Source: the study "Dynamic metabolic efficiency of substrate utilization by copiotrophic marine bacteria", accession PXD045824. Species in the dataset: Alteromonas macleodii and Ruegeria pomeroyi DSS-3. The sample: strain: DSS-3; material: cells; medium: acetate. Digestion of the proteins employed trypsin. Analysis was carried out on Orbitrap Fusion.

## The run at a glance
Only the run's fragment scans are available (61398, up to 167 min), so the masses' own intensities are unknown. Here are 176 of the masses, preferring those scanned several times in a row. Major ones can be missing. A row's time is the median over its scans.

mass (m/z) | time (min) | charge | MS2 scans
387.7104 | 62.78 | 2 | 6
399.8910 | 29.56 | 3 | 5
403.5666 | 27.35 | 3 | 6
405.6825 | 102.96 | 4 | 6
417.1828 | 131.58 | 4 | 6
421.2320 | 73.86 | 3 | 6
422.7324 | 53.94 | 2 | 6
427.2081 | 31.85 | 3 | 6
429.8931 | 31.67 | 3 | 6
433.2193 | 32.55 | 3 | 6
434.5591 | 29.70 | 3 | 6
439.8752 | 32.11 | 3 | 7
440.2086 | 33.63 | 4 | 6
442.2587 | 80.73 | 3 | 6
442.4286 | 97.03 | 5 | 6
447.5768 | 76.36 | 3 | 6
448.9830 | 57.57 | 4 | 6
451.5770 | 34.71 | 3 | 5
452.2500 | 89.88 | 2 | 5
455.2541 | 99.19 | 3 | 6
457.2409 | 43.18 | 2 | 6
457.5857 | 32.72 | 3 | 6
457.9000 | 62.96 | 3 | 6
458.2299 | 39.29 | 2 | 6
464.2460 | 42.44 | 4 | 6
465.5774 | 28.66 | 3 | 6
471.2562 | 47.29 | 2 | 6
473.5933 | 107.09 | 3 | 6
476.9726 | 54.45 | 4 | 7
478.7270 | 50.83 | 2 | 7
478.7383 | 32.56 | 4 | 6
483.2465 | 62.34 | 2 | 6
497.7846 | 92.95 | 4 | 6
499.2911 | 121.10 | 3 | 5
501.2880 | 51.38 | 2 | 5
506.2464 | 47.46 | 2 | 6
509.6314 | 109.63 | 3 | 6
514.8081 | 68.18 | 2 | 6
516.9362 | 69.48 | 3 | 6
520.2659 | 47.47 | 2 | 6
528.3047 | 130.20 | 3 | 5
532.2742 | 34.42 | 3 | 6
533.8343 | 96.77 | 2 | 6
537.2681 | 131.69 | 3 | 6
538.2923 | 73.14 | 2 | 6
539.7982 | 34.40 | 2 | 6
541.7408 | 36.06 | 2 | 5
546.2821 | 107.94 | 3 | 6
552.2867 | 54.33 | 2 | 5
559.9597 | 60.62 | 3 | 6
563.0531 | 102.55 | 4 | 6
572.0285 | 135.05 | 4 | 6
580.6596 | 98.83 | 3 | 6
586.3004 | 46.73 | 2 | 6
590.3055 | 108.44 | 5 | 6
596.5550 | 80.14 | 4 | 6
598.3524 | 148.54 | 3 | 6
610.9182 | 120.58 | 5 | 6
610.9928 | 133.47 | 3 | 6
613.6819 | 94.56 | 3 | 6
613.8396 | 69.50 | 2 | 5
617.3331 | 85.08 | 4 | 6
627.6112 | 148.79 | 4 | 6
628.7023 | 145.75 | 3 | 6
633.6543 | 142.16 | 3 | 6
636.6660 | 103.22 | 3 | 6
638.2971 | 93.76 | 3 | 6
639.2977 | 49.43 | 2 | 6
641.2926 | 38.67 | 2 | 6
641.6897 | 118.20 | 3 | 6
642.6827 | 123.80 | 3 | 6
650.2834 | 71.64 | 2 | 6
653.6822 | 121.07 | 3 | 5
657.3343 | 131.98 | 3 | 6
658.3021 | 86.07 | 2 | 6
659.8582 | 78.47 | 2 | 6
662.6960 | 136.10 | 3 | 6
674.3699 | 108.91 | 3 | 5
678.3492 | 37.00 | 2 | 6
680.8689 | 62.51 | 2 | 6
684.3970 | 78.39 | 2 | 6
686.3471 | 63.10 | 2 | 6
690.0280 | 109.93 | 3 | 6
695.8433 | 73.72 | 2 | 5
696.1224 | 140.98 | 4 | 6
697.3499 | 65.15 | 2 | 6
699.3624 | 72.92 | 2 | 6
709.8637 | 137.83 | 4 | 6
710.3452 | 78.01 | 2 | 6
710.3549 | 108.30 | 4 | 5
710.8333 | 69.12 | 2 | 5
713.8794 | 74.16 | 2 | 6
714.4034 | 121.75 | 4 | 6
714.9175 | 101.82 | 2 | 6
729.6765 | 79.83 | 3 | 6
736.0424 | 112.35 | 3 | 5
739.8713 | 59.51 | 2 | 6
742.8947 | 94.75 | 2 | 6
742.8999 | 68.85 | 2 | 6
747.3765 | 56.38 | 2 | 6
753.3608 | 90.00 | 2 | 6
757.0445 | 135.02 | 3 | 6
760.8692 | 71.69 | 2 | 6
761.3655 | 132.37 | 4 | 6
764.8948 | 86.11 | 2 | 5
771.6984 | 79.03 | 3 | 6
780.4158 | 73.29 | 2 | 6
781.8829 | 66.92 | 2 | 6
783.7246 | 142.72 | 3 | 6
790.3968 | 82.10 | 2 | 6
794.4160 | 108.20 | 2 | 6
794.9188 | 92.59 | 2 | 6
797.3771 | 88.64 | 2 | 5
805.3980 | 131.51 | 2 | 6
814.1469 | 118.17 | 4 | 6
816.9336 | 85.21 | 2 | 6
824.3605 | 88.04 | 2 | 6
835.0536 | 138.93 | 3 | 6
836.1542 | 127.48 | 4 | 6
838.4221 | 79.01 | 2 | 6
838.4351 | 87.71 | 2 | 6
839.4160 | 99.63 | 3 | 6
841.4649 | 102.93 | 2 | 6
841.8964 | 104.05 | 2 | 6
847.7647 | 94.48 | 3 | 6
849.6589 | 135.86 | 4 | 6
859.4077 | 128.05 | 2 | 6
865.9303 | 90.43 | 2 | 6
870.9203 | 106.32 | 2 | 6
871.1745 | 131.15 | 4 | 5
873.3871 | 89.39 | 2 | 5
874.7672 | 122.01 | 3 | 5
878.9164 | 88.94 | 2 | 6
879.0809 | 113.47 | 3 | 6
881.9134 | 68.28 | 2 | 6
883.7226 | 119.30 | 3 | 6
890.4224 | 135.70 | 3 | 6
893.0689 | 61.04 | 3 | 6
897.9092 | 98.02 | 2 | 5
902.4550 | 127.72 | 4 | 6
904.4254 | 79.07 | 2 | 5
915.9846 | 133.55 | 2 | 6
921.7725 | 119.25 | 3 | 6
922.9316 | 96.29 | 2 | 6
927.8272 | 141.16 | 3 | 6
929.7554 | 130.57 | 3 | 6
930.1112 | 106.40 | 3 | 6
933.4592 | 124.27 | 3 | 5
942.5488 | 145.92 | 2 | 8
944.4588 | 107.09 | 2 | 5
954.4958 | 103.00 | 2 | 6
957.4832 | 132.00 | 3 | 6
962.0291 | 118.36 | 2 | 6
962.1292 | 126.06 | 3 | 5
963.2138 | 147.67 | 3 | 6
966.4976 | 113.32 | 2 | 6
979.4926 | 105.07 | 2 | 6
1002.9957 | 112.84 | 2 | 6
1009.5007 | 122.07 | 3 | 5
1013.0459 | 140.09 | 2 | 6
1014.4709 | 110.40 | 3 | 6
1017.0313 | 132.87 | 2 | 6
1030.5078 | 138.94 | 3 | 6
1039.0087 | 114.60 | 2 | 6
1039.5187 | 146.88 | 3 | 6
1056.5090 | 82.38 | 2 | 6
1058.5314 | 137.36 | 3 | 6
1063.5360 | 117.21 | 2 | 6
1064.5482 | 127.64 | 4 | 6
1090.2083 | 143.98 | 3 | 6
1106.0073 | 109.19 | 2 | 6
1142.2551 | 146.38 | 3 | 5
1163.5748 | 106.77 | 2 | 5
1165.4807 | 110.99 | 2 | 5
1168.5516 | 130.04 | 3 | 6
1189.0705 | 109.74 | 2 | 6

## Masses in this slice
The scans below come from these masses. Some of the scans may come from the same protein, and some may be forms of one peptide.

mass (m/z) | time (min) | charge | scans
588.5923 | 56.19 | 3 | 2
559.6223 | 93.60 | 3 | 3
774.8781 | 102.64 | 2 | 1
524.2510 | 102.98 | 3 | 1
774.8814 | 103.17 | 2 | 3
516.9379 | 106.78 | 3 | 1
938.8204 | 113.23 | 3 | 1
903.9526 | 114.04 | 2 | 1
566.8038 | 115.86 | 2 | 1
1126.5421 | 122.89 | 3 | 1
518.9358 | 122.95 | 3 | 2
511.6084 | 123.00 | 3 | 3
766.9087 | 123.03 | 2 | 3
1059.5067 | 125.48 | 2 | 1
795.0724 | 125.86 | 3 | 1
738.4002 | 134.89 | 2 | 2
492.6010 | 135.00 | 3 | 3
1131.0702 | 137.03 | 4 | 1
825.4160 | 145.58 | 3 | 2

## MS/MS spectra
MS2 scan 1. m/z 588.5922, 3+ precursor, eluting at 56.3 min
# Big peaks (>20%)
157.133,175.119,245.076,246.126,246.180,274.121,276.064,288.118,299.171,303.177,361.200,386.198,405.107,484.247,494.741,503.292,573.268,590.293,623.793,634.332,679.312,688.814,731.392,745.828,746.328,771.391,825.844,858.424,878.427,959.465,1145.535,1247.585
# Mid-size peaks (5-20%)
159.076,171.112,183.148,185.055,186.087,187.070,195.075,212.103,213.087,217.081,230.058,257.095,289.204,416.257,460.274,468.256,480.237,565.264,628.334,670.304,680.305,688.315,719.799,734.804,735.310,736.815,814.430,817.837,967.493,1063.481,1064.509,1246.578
Match: LC[+57.0215]DETGETSHMSIQR
Estimated confidence: 0.99
Close rivals: none found
Peak assignments: 159.076 -> internal TG | 175.119 -> y1 | 187.070 -> internal GE | 217.081 -> internal DE-28 | 245.076 -> internal DE | 246.126 -> a2 | 274.121 -> b2 | 276.064 -> internal C[+57.0215]D | 288.118 -> internal ETG | 303.177 -> y2 | 386.198 -> y6^2 | 405.107 -> internal C[+57.0215]DE | 416.257 -> y3 | 480.237 -> y8^2 | 503.292 -> y4 | 573.268 -> y10^2 | 623.793 -> y11^2 | 634.332 -> y5 | 679.312 -> y12-18^2 | 688.315 -> y12^2 | 736.815 -> y13-18^2 | 745.828 -> y13^2 | 746.328 -> y13^2 13C | 771.391 -> y6 | 825.844 -> y14^2 | 858.424 -> y7 | 959.465 -> y8 | 1145.535 -> y10 | 1246.578 -> y11
Likely also present: LGQM[+15.9949]GDVVDVK (2+, m/z 588.80): 171.112 -> b2 | 246.180 -> y2 | 299.171 -> b3 | 460.274 -> y4 | 731.392 -> y7 | 878.427 -> y8

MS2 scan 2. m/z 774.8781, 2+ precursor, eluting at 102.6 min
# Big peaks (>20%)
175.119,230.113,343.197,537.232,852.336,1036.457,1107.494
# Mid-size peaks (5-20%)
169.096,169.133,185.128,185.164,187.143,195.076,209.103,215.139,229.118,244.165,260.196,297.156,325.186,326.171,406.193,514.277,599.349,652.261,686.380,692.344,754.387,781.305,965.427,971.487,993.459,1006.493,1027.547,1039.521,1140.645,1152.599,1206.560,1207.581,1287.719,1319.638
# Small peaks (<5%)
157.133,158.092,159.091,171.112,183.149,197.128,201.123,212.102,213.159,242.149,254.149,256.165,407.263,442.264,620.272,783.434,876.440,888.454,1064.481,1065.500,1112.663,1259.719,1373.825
Match: TQLVAALAEDMGSDK
Estimated confidence: 0.99
Close rivals: none found
Peak assignments: 157.133 -> internal AL-28 | 171.112 -> internal VA | 185.128 -> internal AL | 185.164 -> internal LV-28 | 212.102 -> b2-18 | 213.159 -> internal LV | 230.113 -> b2 | 242.149 -> internal QL | 256.165 -> internal AAL | 325.186 -> b3-18 | 326.171 -> b3-17 | 343.197 -> b3 | 406.193 -> y4 | 442.264 -> b4 | 537.232 -> y5 | 652.261 -> y6 | 781.305 -> y7 | 852.336 -> y8 | 965.427 -> y9 | 1036.457 -> y10 | 1107.494 -> y11 | 1206.560 -> y12 | 1319.638 -> y13

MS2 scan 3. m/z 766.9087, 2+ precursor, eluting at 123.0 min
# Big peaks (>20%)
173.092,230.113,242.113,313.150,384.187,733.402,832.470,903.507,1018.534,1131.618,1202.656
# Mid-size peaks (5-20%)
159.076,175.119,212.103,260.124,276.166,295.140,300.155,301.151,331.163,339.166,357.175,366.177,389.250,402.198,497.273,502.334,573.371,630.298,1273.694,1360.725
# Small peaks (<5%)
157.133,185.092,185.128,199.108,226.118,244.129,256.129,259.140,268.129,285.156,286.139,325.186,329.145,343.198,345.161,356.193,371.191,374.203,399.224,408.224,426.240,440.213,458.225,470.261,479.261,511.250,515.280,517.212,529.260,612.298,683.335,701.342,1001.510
Match: TASAALDAVC[+57.0215]ALITR
Estimated confidence: 0.99
Close rivals: none found
Peak assignments: 157.133 -> internal AL-28 | 159.076 -> internal AS | 173.092 -> b2 | 175.119 -> y1 | 185.128 -> internal AL | 212.103 -> internal ASA-18 | 230.113 -> internal ASA | 242.113 -> b3-18 | 259.140 -> y2-17 | 260.124 -> b3 | 276.166 -> y2 | 286.139 -> internal DAV | 300.155 -> internal ALD | 301.151 -> internal ASAA | 313.150 -> b4-18 | 331.163 -> b4 | 343.198 -> internal SAAL | 345.161 -> internal C[+57.0215]AL | 371.191 -> internal AALD | 374.203 -> a5 | 384.187 -> b5-18 | 389.250 -> y3 | 399.224 -> internal LDAV | 402.198 -> b5 | 408.224 -> y7-17^2 | 497.273 -> b6-18 | 502.334 -> y4 | 515.280 -> b6 | 573.371 -> y5 | 612.298 -> b7-18 | 683.335 -> b8-18 | 701.342 -> b8 | 733.402 -> y6 | 832.470 -> y7 | 903.507 -> y8 | 1001.510 -> y9-17 | 1018.534 -> y9 | 1131.618 -> y10 | 1202.656 -> y11 | 1273.694 -> y12 | 1360.725 -> y13

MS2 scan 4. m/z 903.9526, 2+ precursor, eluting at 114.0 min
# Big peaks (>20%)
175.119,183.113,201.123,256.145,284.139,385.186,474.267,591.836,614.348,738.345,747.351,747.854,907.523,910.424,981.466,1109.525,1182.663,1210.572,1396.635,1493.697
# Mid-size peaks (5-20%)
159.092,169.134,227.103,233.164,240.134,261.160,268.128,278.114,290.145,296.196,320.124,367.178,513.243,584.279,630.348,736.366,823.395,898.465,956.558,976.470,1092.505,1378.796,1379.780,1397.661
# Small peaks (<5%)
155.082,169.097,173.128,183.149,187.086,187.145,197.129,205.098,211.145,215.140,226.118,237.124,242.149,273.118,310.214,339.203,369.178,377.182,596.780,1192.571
Match: VTIPWTQASSFDALDR
Estimated confidence: 0.99
Close rivals: none found
Peak assignments: 159.092 -> W immonium | 173.128 -> a2 | 175.119 -> y1 | 183.113 -> b2-18 | 183.149 -> internal IP-28 | 187.145 -> internal TI-28 | 197.129 -> internal TI-18 | 201.123 -> b2 | 211.145 -> internal IP | 215.140 -> internal TI | 256.145 -> internal PW-28 | 273.118 -> y2-17 | 284.139 -> internal PW | 290.145 -> y2 | 296.196 -> b3-18 | 367.178 -> internal PWT-18 | 385.186 -> internal PWT | 474.267 -> y4 | 513.243 -> internal PWTQ | 584.279 -> internal PWTQA | 596.780 -> y11-18^2 | 736.366 -> y6 | 738.345 -> y13-18^2 | 747.351 -> y13^2 | 747.854 -> y13^2 13C | 823.395 -> y7 | 910.424 -> y8 | 981.466 -> y9 | 1092.505 -> y10-17 | 1109.525 -> y10 | 1192.571 -> y11-18 | 1210.572 -> y11 | 1396.635 -> y12 | 1493.697 -> y13

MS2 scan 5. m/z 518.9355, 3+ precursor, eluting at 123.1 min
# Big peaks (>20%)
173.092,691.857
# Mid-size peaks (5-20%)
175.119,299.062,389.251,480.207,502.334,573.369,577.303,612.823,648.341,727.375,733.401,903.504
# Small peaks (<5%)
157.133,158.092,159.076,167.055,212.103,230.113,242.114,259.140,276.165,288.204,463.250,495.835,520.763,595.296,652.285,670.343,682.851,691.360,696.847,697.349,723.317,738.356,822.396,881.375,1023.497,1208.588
Relative to scan 3, this peptide measures about 21.98 Da heavier. Recurring here: scan 3's b2, y1, y2, y3, y4, y5, y6 and y8.
Match: TASAALDAVC[+57.0215]ALITR and a sodium ion in place of a proton (+21.982 Da), position not fixed by the fragments
Estimated confidence: 0.90
Close rivals: none found
Peak assignments: 158.092 -> y1-17 | 159.076 -> internal AS | 173.092 -> b2 | 175.119 -> y1 | 212.103 -> internal ASA-18 | 230.113 -> internal ASA | 242.114 -> b3-18 | 259.140 -> y2-17 | 276.165 -> y2 | 389.251 -> y3 | 502.334 -> y4 | 520.763 -> y9^2 | 573.369 -> y5 | 577.303 -> y10^2 | 612.823 -> y11^2 | 648.341 -> y12^2 | 652.285 -> b7 | 682.851 -> y13-18^2 | 691.857 -> y13^2 | 727.375 -> y14^2 | 733.401 -> y6 | 822.396 -> b9 | 903.504 -> y8 | 1023.497 -> y9-17

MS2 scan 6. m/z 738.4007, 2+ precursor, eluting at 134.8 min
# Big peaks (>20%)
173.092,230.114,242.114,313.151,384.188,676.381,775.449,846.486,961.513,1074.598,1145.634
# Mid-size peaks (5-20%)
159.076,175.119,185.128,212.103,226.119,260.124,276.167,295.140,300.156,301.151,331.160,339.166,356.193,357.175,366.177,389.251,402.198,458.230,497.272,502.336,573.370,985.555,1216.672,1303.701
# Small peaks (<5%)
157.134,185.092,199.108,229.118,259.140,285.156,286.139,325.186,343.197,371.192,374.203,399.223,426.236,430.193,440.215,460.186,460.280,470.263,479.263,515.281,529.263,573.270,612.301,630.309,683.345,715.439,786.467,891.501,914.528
Against scan 3, the neutral mass is about 57.02 Da lighter. Recurring here: that scan's b4, b5, b6, y1, y2, y3, y4 and y5. Moved by the same mass: that scan's y6 to 676.381, y7 to 775.449, y8 to 846.486, y9 to 961.513, y10 to 1074.598.
Match: TASAALDAVCALITR
Estimated confidence: 0.99
Close rivals: none found
Peak assignments: 157.134 -> internal AL-28 | 159.076 -> internal AS | 173.092 -> b2 | 175.119 -> y1 | 185.128 -> internal AL | 212.103 -> internal ASA-18 | 229.118 -> internal LD | 230.114 -> internal ASA | 242.114 -> b3-18 | 259.140 -> y2-17 | 260.124 -> b3 | 276.167 -> y2 | 286.139 -> internal DAV | 300.156 -> internal ALD | 301.151 -> internal ASAA | 313.151 -> b4-18 | 331.160 -> b4 | 343.197 -> internal SAAL | 371.192 -> internal AALD | 374.203 -> a5 | 384.188 -> b5-18 | 389.251 -> y3 | 399.223 -> internal LDAV | 402.198 -> b5 | 497.272 -> b6-18 | 502.336 -> y4 | 515.281 -> b6 | 573.370 -> y5 | 612.301 -> b7-18 | 630.309 -> b7 | 676.381 -> y6 | 775.449 -> y7 | 846.486 -> y8 | 961.513 -> y9 | 1074.598 -> y10 | 1145.634 -> y11 | 1216.672 -> y12 | 1303.701 -> y13

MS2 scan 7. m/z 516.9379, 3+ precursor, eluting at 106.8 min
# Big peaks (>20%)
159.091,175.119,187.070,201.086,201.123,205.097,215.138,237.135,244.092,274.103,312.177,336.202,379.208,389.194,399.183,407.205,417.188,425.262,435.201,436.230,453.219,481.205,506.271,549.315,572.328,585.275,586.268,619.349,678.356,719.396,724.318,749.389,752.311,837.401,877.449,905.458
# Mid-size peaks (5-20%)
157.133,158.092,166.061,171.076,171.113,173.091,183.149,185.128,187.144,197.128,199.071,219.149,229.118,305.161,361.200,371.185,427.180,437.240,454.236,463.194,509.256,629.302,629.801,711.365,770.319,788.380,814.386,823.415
Match: SGELATLGAAELNFR
Estimated confidence: 0.99
Close rivals: none found
Peak assignments: 158.092 -> y1-17 | 175.119 -> y1 | 274.103 -> b3 | 305.161 -> y2-17 | 436.230 -> y3 | 549.315 -> y4 | 678.356 -> y5 | 711.365 -> b8-18 | 749.389 -> y6 | 877.449 -> y8
Likely also present: VHVTSIFGADQGEFFIHR (4+, m/z 515.76): 237.135 -> b2 | 312.177 -> y2 | 336.202 -> b3 | 425.262 -> y3 | 572.328 -> y4 | 719.396 -> y5 | 905.458 -> y7

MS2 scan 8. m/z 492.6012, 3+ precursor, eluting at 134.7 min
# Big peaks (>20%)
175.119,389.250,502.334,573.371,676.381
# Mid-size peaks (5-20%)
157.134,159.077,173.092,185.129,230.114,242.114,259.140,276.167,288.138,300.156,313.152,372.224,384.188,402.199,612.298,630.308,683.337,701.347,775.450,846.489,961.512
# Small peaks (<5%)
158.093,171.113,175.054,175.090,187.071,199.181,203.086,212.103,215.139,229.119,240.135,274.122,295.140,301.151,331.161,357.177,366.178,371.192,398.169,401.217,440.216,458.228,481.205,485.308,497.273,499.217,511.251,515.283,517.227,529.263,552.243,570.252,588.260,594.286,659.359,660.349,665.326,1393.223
Same neutral mass as scan 6, at another charge and at about the same time. Recurring here: scan 6's y2, y3, y4, y5, y6, y7, y8 and y9.
Match: TASAALDAVCALITR
Estimated confidence: 0.99
Close rivals: none found
Peak assignments: 157.134 -> internal AL-28 | 158.093 -> y1-17 | 159.077 -> internal AS | 171.113 -> internal AV | 173.092 -> b2 | 175.054 -> internal CA | 175.090 -> internal VC-28 | 175.119 -> y1 | 185.129 -> internal AL | 187.071 -> internal DA | 203.086 -> internal VC | 212.103 -> internal ASA-18 | 215.139 -> internal IT | 229.119 -> internal LD | 230.114 -> internal ASA | 242.114 -> b3-18 | 259.140 -> y2-17 | 274.122 -> internal AVC | 276.167 -> y2 | 288.138 -> internal CAL | 300.156 -> internal ALD | 301.151 -> internal ASAA | 313.152 -> b4-18 | 331.161 -> b4 | 371.192 -> internal AALD | 372.224 -> y3-17 | 384.188 -> b5-18 | 389.250 -> y3 | 402.199 -> b5 | 485.308 -> y4-17 | 497.273 -> b6-18 | 502.334 -> y4 | 515.283 -> b6 | 573.371 -> y5 | 612.298 -> b7-18 | 630.308 -> b7 | 659.359 -> y6-17 | 676.381 -> y6 | 683.337 -> b8-18 | 701.347 -> b8 | 775.450 -> y7 | 846.489 -> y8 | 961.512 -> y9

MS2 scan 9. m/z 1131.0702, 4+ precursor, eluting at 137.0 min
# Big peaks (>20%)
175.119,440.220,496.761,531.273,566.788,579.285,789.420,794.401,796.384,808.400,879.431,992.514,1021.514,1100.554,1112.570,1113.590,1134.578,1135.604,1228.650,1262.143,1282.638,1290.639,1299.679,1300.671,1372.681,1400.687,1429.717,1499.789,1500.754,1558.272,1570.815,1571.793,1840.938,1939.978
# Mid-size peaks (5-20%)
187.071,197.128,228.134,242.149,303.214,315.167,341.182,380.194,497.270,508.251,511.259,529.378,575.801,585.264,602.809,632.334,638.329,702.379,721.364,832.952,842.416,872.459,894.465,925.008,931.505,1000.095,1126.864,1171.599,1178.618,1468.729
Match: unidentified

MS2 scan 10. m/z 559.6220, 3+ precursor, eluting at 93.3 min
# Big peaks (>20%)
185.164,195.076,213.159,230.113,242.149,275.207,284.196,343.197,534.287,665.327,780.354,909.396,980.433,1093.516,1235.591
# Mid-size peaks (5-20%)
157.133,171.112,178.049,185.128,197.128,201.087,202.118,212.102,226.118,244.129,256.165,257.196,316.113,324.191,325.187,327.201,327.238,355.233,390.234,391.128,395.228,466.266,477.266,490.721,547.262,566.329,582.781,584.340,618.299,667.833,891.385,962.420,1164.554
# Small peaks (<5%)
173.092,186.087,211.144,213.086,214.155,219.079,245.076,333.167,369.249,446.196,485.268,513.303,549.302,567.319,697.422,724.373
Against scan 2, the neutral mass is about 128.10 Da heavier. The peaks in common include scan 2's b2 and b3. Moved by the same mass: that scan's y4 to 534.287 (y5 here), y5 to 665.327 (y6 here), y6 to 780.354 (y7 here), y7 to 909.396 (y8 here), y8 to 980.433 (y9 here).
Match: TQLVAALAEDMGSDKK
Estimated confidence: 0.99
Close rivals: none found
Peak assignments: 157.133 -> internal AL-28 | 171.112 -> internal VA | 173.092 -> internal AE-28 | 185.128 -> internal AL | 185.164 -> internal LV-28 | 201.087 -> internal AE | 202.118 -> a2 | 212.102 -> b2-18 | 213.086 -> b2-17 | 213.159 -> internal LV | 214.155 -> internal QL-28 | 230.113 -> b2 | 242.149 -> internal QL | 244.129 -> internal DK | 245.076 -> internal ED | 256.165 -> internal AAL | 257.196 -> y2-18 | 275.207 -> y2 | 284.196 -> internal LVA | 316.113 -> internal AED | 325.187 -> b3-18 | 327.201 -> internal AALA | 333.167 -> y6^2 | 343.197 -> b3 | 355.233 -> internal LVAA | 390.234 -> y3 | 391.128 -> internal DMGS | 446.196 -> y8-18^2 | 477.266 -> y4 | 490.721 -> y9^2 | 513.303 -> b5 | 534.287 -> y5 | 547.262 -> y10^2 | 566.329 -> b6-18 | 582.781 -> y11^2 | 584.340 -> b6 | 618.299 -> y12^2 | 665.327 -> y6 | 667.833 -> y13^2 | 697.422 -> b7 | 724.373 -> y14^2 | 780.354 -> y7 | 891.385 -> y8-18 | 909.396 -> y8 | 962.420 -> y9-18 | 980.433 -> y9 | 1093.516 -> y10 | 1164.554 -> y11 | 1235.591 -> y12

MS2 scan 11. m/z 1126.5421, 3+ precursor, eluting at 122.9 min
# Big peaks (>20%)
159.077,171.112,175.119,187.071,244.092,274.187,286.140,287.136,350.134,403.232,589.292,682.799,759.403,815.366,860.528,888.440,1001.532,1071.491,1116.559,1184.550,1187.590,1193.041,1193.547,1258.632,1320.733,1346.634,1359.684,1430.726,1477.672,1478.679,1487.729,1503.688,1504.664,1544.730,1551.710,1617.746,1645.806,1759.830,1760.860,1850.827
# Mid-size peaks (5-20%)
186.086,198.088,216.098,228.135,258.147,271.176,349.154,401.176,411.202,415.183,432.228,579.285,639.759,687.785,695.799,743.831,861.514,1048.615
Match: LGGAQMSEMHSNFLINTGGATAADLEGLGEEVR via the M+2 peak
Estimated confidence: 0.95
Close rivals: none found
Peak assignments: 159.077 -> internal TG | 171.112 -> b2 | 175.119 -> y1 | 186.086 -> internal GGA | 187.071 -> internal AD | 198.088 -> internal NT-18 | 216.098 -> internal NT | 228.135 -> b3 | 274.187 -> y2 | 286.140 -> y5-18^2 | 287.136 -> internal TGGA | 349.154 -> internal SNF | 403.232 -> y3 | 415.183 -> internal DLEG | 589.292 -> y5 | 695.799 -> b13^2 | 743.831 -> b14-17^2 | 759.403 -> y7 | 888.440 -> y8 | 1001.532 -> y9 | 1116.559 -> y10 | 1187.590 -> y11 | 1258.632 -> y12 | 1359.684 -> y13 | 1430.726 -> y14 | 1478.679 -> b30-17^2 | 1487.729 -> y15 | 1503.688 -> b14 | 1544.730 -> y16 | 1551.710 -> b31^2 | 1645.806 -> y17 | 1759.830 -> y18

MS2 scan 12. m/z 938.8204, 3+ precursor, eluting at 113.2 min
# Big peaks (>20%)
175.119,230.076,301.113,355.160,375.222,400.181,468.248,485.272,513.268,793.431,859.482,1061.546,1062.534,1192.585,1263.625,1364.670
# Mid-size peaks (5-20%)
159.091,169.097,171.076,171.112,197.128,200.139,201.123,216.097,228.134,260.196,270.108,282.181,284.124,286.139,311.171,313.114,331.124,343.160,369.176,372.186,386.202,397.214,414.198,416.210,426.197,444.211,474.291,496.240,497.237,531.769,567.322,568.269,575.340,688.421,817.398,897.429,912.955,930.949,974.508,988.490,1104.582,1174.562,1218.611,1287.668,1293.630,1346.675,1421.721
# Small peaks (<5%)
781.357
Match: QSDLPEGAVLVSASLQGVPGDPEALHAR via the M+1 peak
Estimated confidence: 0.90
Close rivals: none found
Peak assignments: 175.119 -> y1 | 216.097 -> b2 | 228.134 -> internal GAV | 270.108 -> internal PGD | 284.124 -> internal PEG | 311.171 -> internal GVPG | 313.114 -> b3-18 | 331.124 -> b3 | 355.160 -> internal PEGA | 369.176 -> internal VPGD | 386.202 -> internal SLQG | 397.214 -> y7^2 | 416.210 -> a4 | 426.197 -> b4-18 | 444.211 -> b4 | 531.769 -> y10^2 | 793.431 -> y7 | 897.429 -> b9 | 1062.534 -> y10 | 1218.611 -> y12 | 1346.675 -> y13

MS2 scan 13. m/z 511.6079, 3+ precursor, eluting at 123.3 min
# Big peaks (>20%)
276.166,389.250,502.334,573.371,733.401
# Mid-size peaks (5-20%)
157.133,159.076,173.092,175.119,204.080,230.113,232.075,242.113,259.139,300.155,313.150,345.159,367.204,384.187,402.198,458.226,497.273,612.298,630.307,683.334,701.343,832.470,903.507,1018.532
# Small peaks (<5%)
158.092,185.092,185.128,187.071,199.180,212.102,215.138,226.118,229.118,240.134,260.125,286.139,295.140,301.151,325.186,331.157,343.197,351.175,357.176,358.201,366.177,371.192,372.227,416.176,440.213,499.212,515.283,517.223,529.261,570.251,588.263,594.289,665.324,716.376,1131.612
Same neutral mass as scan 3, at another charge and at about the same time. The peaks in common include that scan's y3, y4, y5, y6, y7, y8, y9 and y10.
Match: TASAALDAVC[+57.0215]ALITR
Estimated confidence: 0.99
Close rivals: none found
Peak assignments: 157.133 -> internal AL-28 | 158.092 -> y1-17 | 159.076 -> internal AS | 173.092 -> b2 | 175.119 -> y1 | 185.128 -> internal AL | 187.071 -> internal DA | 204.080 -> internal C[+57.0215]A-28 | 212.102 -> internal ASA-18 | 215.138 -> internal IT | 229.118 -> internal LD | 230.113 -> internal ASA | 232.075 -> internal C[+57.0215]A | 242.113 -> b3-18 | 259.139 -> y2-17 | 260.125 -> b3 | 276.166 -> y2 | 286.139 -> internal DAV | 300.155 -> internal ALD | 301.151 -> internal ASAA | 313.150 -> b4-18 | 331.157 -> b4 | 343.197 -> internal SAAL | 345.159 -> internal C[+57.0215]AL | 358.201 -> y6-18^2 | 367.204 -> y6^2 | 371.192 -> internal AALD | 372.227 -> y3-17 | 384.187 -> b5-18 | 389.250 -> y3 | 402.198 -> b5 | 497.273 -> b6-18 | 502.334 -> y4 | 515.283 -> b6 | 573.371 -> y5 | 612.298 -> b7-18 | 630.307 -> b7 | 683.334 -> b8-18 | 701.343 -> b8 | 716.376 -> y14^2 | 733.401 -> y6 | 832.470 -> y7 | 903.507 -> y8 | 1018.532 -> y9 | 1131.612 -> y10

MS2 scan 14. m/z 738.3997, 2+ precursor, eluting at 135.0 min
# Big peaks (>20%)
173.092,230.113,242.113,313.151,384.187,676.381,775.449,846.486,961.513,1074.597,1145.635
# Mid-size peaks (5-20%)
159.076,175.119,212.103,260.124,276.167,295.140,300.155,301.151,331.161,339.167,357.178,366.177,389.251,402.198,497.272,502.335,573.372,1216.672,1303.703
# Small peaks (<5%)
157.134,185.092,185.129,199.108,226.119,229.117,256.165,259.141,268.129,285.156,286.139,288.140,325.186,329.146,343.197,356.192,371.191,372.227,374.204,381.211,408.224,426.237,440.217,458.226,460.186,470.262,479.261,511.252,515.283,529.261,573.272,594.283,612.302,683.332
Same precursor as scan 6 and at about the same time. The peaks in common include scan 6's y6, y7, y8, y9, y10, y11, y12 and y13.
Match: TASAALDAVCALITR
Estimated confidence: 0.99
Close rivals: none found
Peak assignments: 157.134 -> internal AL-28 | 159.076 -> internal AS | 173.092 -> b2 | 175.119 -> y1 | 185.129 -> internal AL | 212.103 -> internal ASA-18 | 229.117 -> internal LD | 230.113 -> internal ASA | 242.113 -> b3-18 | 256.165 -> internal AAL | 259.141 -> y2-17 | 260.124 -> b3 | 276.167 -> y2 | 286.139 -> internal DAV | 288.140 -> internal CAL | 300.155 -> internal ALD | 301.151 -> internal ASAA | 313.151 -> b4-18 | 331.161 -> b4 | 343.197 -> internal SAAL | 371.191 -> internal AALD | 372.227 -> y3-17 | 374.204 -> a5 | 384.187 -> b5-18 | 389.251 -> y3 | 402.198 -> b5 | 497.272 -> b6-18 | 502.335 -> y4 | 515.283 -> b6 | 573.372 -> y5 | 612.302 -> b7-18 | 676.381 -> y6 | 683.332 -> b8-18 | 775.449 -> y7 | 846.486 -> y8 | 961.513 -> y9 | 1074.597 -> y10 | 1145.635 -> y11 | 1216.672 -> y12 | 1303.703 -> y13

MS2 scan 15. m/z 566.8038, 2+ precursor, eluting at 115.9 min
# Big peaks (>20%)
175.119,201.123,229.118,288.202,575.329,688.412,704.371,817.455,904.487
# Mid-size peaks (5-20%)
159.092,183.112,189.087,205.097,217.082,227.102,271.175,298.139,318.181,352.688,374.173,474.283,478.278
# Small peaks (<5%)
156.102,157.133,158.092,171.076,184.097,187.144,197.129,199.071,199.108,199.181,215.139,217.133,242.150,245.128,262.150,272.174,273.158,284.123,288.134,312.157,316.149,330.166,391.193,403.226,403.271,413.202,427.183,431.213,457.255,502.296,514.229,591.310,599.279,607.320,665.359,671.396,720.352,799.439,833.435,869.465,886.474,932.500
Match: DLSELTWLR
Estimated confidence: 0.99
Close rivals: none found
Peak assignments: 158.092 -> y1-17 | 159.092 -> W immonium | 175.119 -> y1 | 187.144 -> internal LT-28 | 189.087 -> internal SE-28 | 197.129 -> internal LT-18 | 199.071 -> internal SE-18 | 201.123 -> a2 | 215.139 -> internal LT | 217.082 -> internal SE | 229.118 -> b2 | 271.175 -> y2-17 | 288.134 -> internal TW | 288.202 -> y2 | 298.139 -> b3-18 | 312.157 -> internal LSE-18 | 316.149 -> b3 | 330.166 -> internal LSE | 427.183 -> b4-18 | 431.213 -> internal SELT | 457.255 -> y3-17 | 474.283 -> y3 | 575.329 -> y4 | 688.412 -> y5 | 799.439 -> y6-18 | 817.455 -> y6 | 886.474 -> y7-18 | 904.487 -> y7

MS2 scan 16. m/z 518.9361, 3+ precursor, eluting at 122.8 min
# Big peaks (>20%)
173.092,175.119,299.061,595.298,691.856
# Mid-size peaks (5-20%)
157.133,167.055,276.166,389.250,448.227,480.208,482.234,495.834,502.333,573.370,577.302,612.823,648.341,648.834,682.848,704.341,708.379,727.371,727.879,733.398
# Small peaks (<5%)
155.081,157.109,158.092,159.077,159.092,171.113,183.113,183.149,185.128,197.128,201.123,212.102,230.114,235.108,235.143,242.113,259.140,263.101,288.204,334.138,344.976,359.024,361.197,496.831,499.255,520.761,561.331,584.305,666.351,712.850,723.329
Same precursor as scan 5 and at about the same time. Recurring here: that scan's y5, y6, y9^2, y10^2, y11^2, y12^2, y13^2 and y14^2.
Match: TASAALDAVC[+57.0215]ALITR and a sodium ion in place of a proton (+21.982 Da), position not fixed by the fragments
Estimated confidence: 0.90
Close rivals: none found
Peak assignments: 155.081 -> b2-18 | 157.109 -> y1-18 | 157.133 -> internal AL-28 | 158.092 -> y1-17 | 159.077 -> internal AS | 171.113 -> internal AV | 173.092 -> b2 | 175.119 -> y1 | 185.128 -> internal AL | 212.102 -> internal ASA-18 | 230.114 -> internal ASA | 242.113 -> b3-18 | 259.140 -> y2-17 | 276.166 -> y2 | 389.250 -> y3 | 502.333 -> y4 | 520.761 -> y9^2 | 573.370 -> y5 | 577.302 -> y10^2 | 612.823 -> y11^2 | 648.341 -> y12^2 | 682.848 -> y13-18^2 | 691.856 -> y13^2 | 723.329 -> b8 | 727.371 -> y14^2 | 727.879 -> y14^2 13C | 733.398 -> y6

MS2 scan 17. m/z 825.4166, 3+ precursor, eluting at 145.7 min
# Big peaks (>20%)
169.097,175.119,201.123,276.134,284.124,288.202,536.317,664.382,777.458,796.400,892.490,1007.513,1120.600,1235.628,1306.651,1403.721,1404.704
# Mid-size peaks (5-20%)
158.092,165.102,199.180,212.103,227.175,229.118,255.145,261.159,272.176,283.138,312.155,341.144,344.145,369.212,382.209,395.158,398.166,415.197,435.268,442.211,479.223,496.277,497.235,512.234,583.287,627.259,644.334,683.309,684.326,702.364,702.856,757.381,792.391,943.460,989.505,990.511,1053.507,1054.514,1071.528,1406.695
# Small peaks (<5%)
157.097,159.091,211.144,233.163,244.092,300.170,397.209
Match: VGGPADWLFQPADIDDLQTFLR
Estimated confidence: 0.99
Close rivals: none found
Peak assignments: 157.097 -> b2 | 158.092 -> y1-17 | 159.091 -> W immonium | 169.097 -> internal PA | 175.119 -> y1 | 201.123 -> internal DI-28 | 212.103 -> internal GGP | 229.118 -> internal DI | 233.163 -> internal LF-28 | 261.159 -> internal LF | 272.176 -> internal WL-28 | 276.134 -> internal FQ | 283.138 -> internal GGPA | 284.124 -> internal PAD | 288.202 -> y2 | 300.170 -> internal WL | 341.144 -> internal GPAD | 344.145 -> internal DID | 382.209 -> b5 | 397.209 -> internal PADI | 415.197 -> internal DWL | 435.268 -> y3 | 479.223 -> b6-18 | 497.235 -> b6 | 512.234 -> internal PADID | 536.317 -> y4 | 583.287 -> internal PADWL | 627.259 -> internal PADIDD | 664.382 -> y5 | 683.309 -> b7 | 702.364 -> y12^2 | 757.381 -> y13-18^2 | 777.458 -> y6 | 792.391 -> y21^3 | 796.400 -> b8 | 892.490 -> y7 | 943.460 -> b9 | 989.505 -> y16^2 | 1007.513 -> y8 | 1053.507 -> b10-18 | 1054.514 -> b10-17 | 1071.528 -> b10 | 1120.600 -> y9 | 1235.628 -> y10 | 1306.651 -> y11 | 1403.721 -> y12

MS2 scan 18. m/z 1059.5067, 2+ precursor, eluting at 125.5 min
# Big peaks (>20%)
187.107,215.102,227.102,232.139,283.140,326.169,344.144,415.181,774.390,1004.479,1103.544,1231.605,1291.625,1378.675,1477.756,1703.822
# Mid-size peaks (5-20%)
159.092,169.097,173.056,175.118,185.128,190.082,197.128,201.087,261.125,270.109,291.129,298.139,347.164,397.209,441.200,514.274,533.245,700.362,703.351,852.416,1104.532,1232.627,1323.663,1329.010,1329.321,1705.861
Match: unassigned

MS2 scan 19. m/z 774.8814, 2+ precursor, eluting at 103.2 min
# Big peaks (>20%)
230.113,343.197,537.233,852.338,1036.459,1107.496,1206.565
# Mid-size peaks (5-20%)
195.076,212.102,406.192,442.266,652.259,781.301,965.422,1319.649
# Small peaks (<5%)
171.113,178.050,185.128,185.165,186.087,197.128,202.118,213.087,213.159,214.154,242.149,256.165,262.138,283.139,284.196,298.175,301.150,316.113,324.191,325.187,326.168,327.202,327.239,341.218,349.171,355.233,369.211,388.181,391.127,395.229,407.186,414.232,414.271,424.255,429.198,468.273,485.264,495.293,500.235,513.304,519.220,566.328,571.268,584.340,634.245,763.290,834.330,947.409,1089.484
The same precursor as scan 2. The peaks in common include that scan's y6, y7, y8, y9, y10, y11, y12 and y13.
Match: TQLVAALAEDMGSDK
Estimated confidence: 0.99
Close rivals: none found
Peak assignments: 171.113 -> internal VA | 185.128 -> internal AL | 185.165 -> internal LV-28 | 202.118 -> a2 | 212.102 -> b2-18 | 213.087 -> b2-17 | 213.159 -> internal LV | 214.154 -> internal QL-28 | 230.113 -> b2 | 242.149 -> internal QL | 256.165 -> internal AAL | 262.138 -> y2 | 284.196 -> internal LVA | 316.113 -> internal AED | 325.187 -> b3-18 | 326.168 -> b3-17 | 327.202 -> internal AALA | 341.218 -> internal QLV | 343.197 -> b3 | 349.171 -> y3 | 355.233 -> internal LVAA | 388.181 -> y4-18 | 391.127 -> internal DMGS | 406.192 -> y4 | 414.271 -> a4 | 424.255 -> b4-18 | 429.198 -> internal LAED | 442.266 -> b4 | 495.293 -> b5-18 | 513.304 -> b5 | 519.220 -> y5-18 | 537.233 -> y5 | 566.328 -> b6-18 | 584.340 -> b6 | 634.245 -> y6-18 | 652.259 -> y6 | 763.290 -> y7-18 | 781.301 -> y7 | 834.330 -> y8-18 | 852.338 -> y8 | 947.409 -> y9-18 | 965.422 -> y9 | 1036.459 -> y10 | 1089.484 -> y11-18 | 1107.496 -> y11 | 1206.565 -> y12 | 1319.649 -> y13

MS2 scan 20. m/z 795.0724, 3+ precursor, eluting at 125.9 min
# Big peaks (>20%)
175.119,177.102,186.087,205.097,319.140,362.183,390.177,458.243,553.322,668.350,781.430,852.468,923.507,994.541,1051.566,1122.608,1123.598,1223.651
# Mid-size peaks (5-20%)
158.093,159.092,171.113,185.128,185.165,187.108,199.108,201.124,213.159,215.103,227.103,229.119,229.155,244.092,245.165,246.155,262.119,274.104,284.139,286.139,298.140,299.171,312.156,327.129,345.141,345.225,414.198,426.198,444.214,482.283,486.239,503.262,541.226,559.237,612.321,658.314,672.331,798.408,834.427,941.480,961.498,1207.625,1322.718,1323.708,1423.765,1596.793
Match: GFNAIDVAGDTVTAGAAALDAHVAR
Estimated confidence: 0.99
Close rivals: none found
Peak assignments: 158.093 -> y1-17 | 171.113 -> internal VA | 175.119 -> y1 | 177.102 -> a2 | 185.128 -> internal AI | 186.087 -> internal NA | 187.108 -> internal DV-28 | 201.124 -> internal TV | 205.097 -> b2 | 215.103 -> internal DV | 229.119 -> internal ID | 244.092 -> internal AGD | 246.155 -> y2 | 262.119 -> internal FN | 274.104 -> internal GDT | 286.139 -> internal DVA | 299.171 -> internal NAI | 319.140 -> b3 | 345.141 -> internal AGDT | 345.225 -> y3 | 362.183 -> a4 | 390.177 -> b4 | 414.198 -> internal NAID | 482.283 -> y4 | 486.239 -> b5-17 | 503.262 -> b5 | 553.322 -> y5 | 668.350 -> y6 | 781.430 -> y7 | 798.408 -> y17^2 | 852.468 -> y8 | 923.507 -> y9 | 994.541 -> y10 | 1051.566 -> y11 | 1122.608 -> y12 | 1223.651 -> y13 | 1322.718 -> y14 | 1423.765 -> y15

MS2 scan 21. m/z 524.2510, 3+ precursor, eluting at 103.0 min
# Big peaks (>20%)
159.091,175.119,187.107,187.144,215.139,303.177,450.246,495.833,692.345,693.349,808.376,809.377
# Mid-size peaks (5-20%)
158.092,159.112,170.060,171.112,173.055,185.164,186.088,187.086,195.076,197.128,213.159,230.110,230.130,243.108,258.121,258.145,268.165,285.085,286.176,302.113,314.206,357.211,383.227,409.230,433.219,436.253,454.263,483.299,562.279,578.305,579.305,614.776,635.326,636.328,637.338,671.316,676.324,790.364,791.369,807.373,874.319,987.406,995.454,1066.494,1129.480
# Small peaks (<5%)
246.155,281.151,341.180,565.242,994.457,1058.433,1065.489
Match: TQLVAALAEDMGSDK with a sodium ion in place of a proton (+21.982 Da); the site is not settled
Estimated confidence: 0.40
Close rivals: something unlisted - 0.60
Peak assignments: 230.110 -> b2 | 565.242 -> y11^2 | 614.776 -> y12^2 | 671.316 -> y13^2 | 874.319 -> y8 | 987.406 -> y9 | 1058.433 -> y10 | 1129.480 -> y11

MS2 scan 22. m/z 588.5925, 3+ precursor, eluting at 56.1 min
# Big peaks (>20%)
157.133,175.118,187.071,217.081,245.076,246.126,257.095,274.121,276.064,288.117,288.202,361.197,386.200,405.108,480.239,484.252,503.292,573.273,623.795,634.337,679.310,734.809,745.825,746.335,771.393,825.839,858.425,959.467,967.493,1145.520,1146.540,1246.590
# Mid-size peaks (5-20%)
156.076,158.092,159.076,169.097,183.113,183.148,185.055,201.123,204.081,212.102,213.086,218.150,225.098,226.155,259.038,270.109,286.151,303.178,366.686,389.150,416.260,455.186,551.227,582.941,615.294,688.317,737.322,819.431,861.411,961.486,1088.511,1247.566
The same precursor as scan 1 and at about the same time. Shared peaks include that scan's y8^2, y10, y10^2, y11, y11^2, y12^2, y13^2 and y14^2.
Match: LC[+57.0215]DETGETSHMSIQR
Estimated confidence: 0.99
Close rivals: none found
Peak assignments: 158.092 -> y1-17 | 159.076 -> internal TG | 175.118 -> y1 | 183.113 -> internal SI-18 | 187.071 -> internal GE | 201.123 -> internal SI | 217.081 -> internal DE-28 | 225.098 -> internal SH | 245.076 -> internal DE | 246.126 -> a2 | 270.109 -> internal ETG-18 | 274.121 -> b2 | 276.064 -> internal C[+57.0215]D | 286.151 -> y2-17 | 288.117 -> internal ETG | 303.178 -> y2 | 386.200 -> y6^2 | 389.150 -> b3 | 405.108 -> internal C[+57.0215]DE | 416.260 -> y3 | 455.186 -> internal ETSH | 480.239 -> y8^2 | 503.292 -> y4 | 573.273 -> y10^2 | 623.795 -> y11^2 | 634.337 -> y5 | 679.310 -> y12-18^2 | 688.317 -> y12^2 | 737.322 -> y13-17^2 | 745.825 -> y13^2 | 771.393 -> y6 | 825.839 -> y14^2 | 858.425 -> y7 | 959.467 -> y8 | 1088.511 -> y9 | 1145.520 -> y10 | 1246.590 -> y11

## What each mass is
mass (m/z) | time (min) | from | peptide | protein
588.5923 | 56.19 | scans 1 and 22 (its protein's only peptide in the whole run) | LC[+57.0215]DETGETSHMSIQR | Transcriptional regulator, IclR family (Q5LVD4) (rests on one peptide)
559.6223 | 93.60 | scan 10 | TQLVAALAEDMGSDKK | hup
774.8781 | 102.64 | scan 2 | TQLVAALAEDMGSDK | hup
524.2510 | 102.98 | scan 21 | TQLVAALAEDMGSDK, carrying a sodium ion in place of a proton (+21.982 Da) at an undetermined site (only a guess) | hup, if the peptide is right
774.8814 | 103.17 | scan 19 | TQLVAALAEDMGSDK | hup
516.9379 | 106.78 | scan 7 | SGELATLGAAELNFR | murB
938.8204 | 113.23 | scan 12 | QSDLPEGAVLVSASLQGVPGDPEALHAR via the M+1 peak | murB
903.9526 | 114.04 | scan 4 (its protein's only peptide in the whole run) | VTIPWTQASSFDALDR | von Willebrand factor type A domain protein (Q5LXF1) (rests on one peptide)
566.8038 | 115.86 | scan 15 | DLSELTWLR | murB
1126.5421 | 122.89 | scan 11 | LGGAQMSEMHSNFLINTGGATAADLEGLGEEVR via the M+2 peak | murB
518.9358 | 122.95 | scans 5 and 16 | TASAALDAVC[+57.0215]ALITR with a sodium ion in place of a proton (+21.982 Da) (unlocalised) | hup
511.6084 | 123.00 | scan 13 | TASAALDAVC[+57.0215]ALITR | hup
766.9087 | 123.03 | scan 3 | TASAALDAVC[+57.0215]ALITR | hup
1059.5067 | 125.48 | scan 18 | unlabelled | -
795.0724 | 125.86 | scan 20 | GFNAIDVAGDTVTAGAAALDAHVAR | murB
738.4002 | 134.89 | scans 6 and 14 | TASAALDAVCALITR | hup
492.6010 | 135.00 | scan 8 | TASAALDAVCALITR | hup
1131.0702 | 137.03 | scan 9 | unlabelled | -
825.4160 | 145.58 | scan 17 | VGGPADWLFQPADIDDLQTFLR | murB

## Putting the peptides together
- Scans 2, 3, 5, 6, 8, 10, 13, 14, 16 and 19: 3 peptides of DNA-binding protein HU (hup, Q5LM20). These scans cover residues 4-34 of its 91 residues. Scan 21 may belong here too.
- Scans 7, 11, 12, 15, 17 and 20: 6 peptides of UDP-N-acetylenolpyruvoylglucosamine reductase (murB, Q5LU58). These scans cover residues 16-46, 80-104, 151-165, 168-195 and 252-284 of its 308 residues.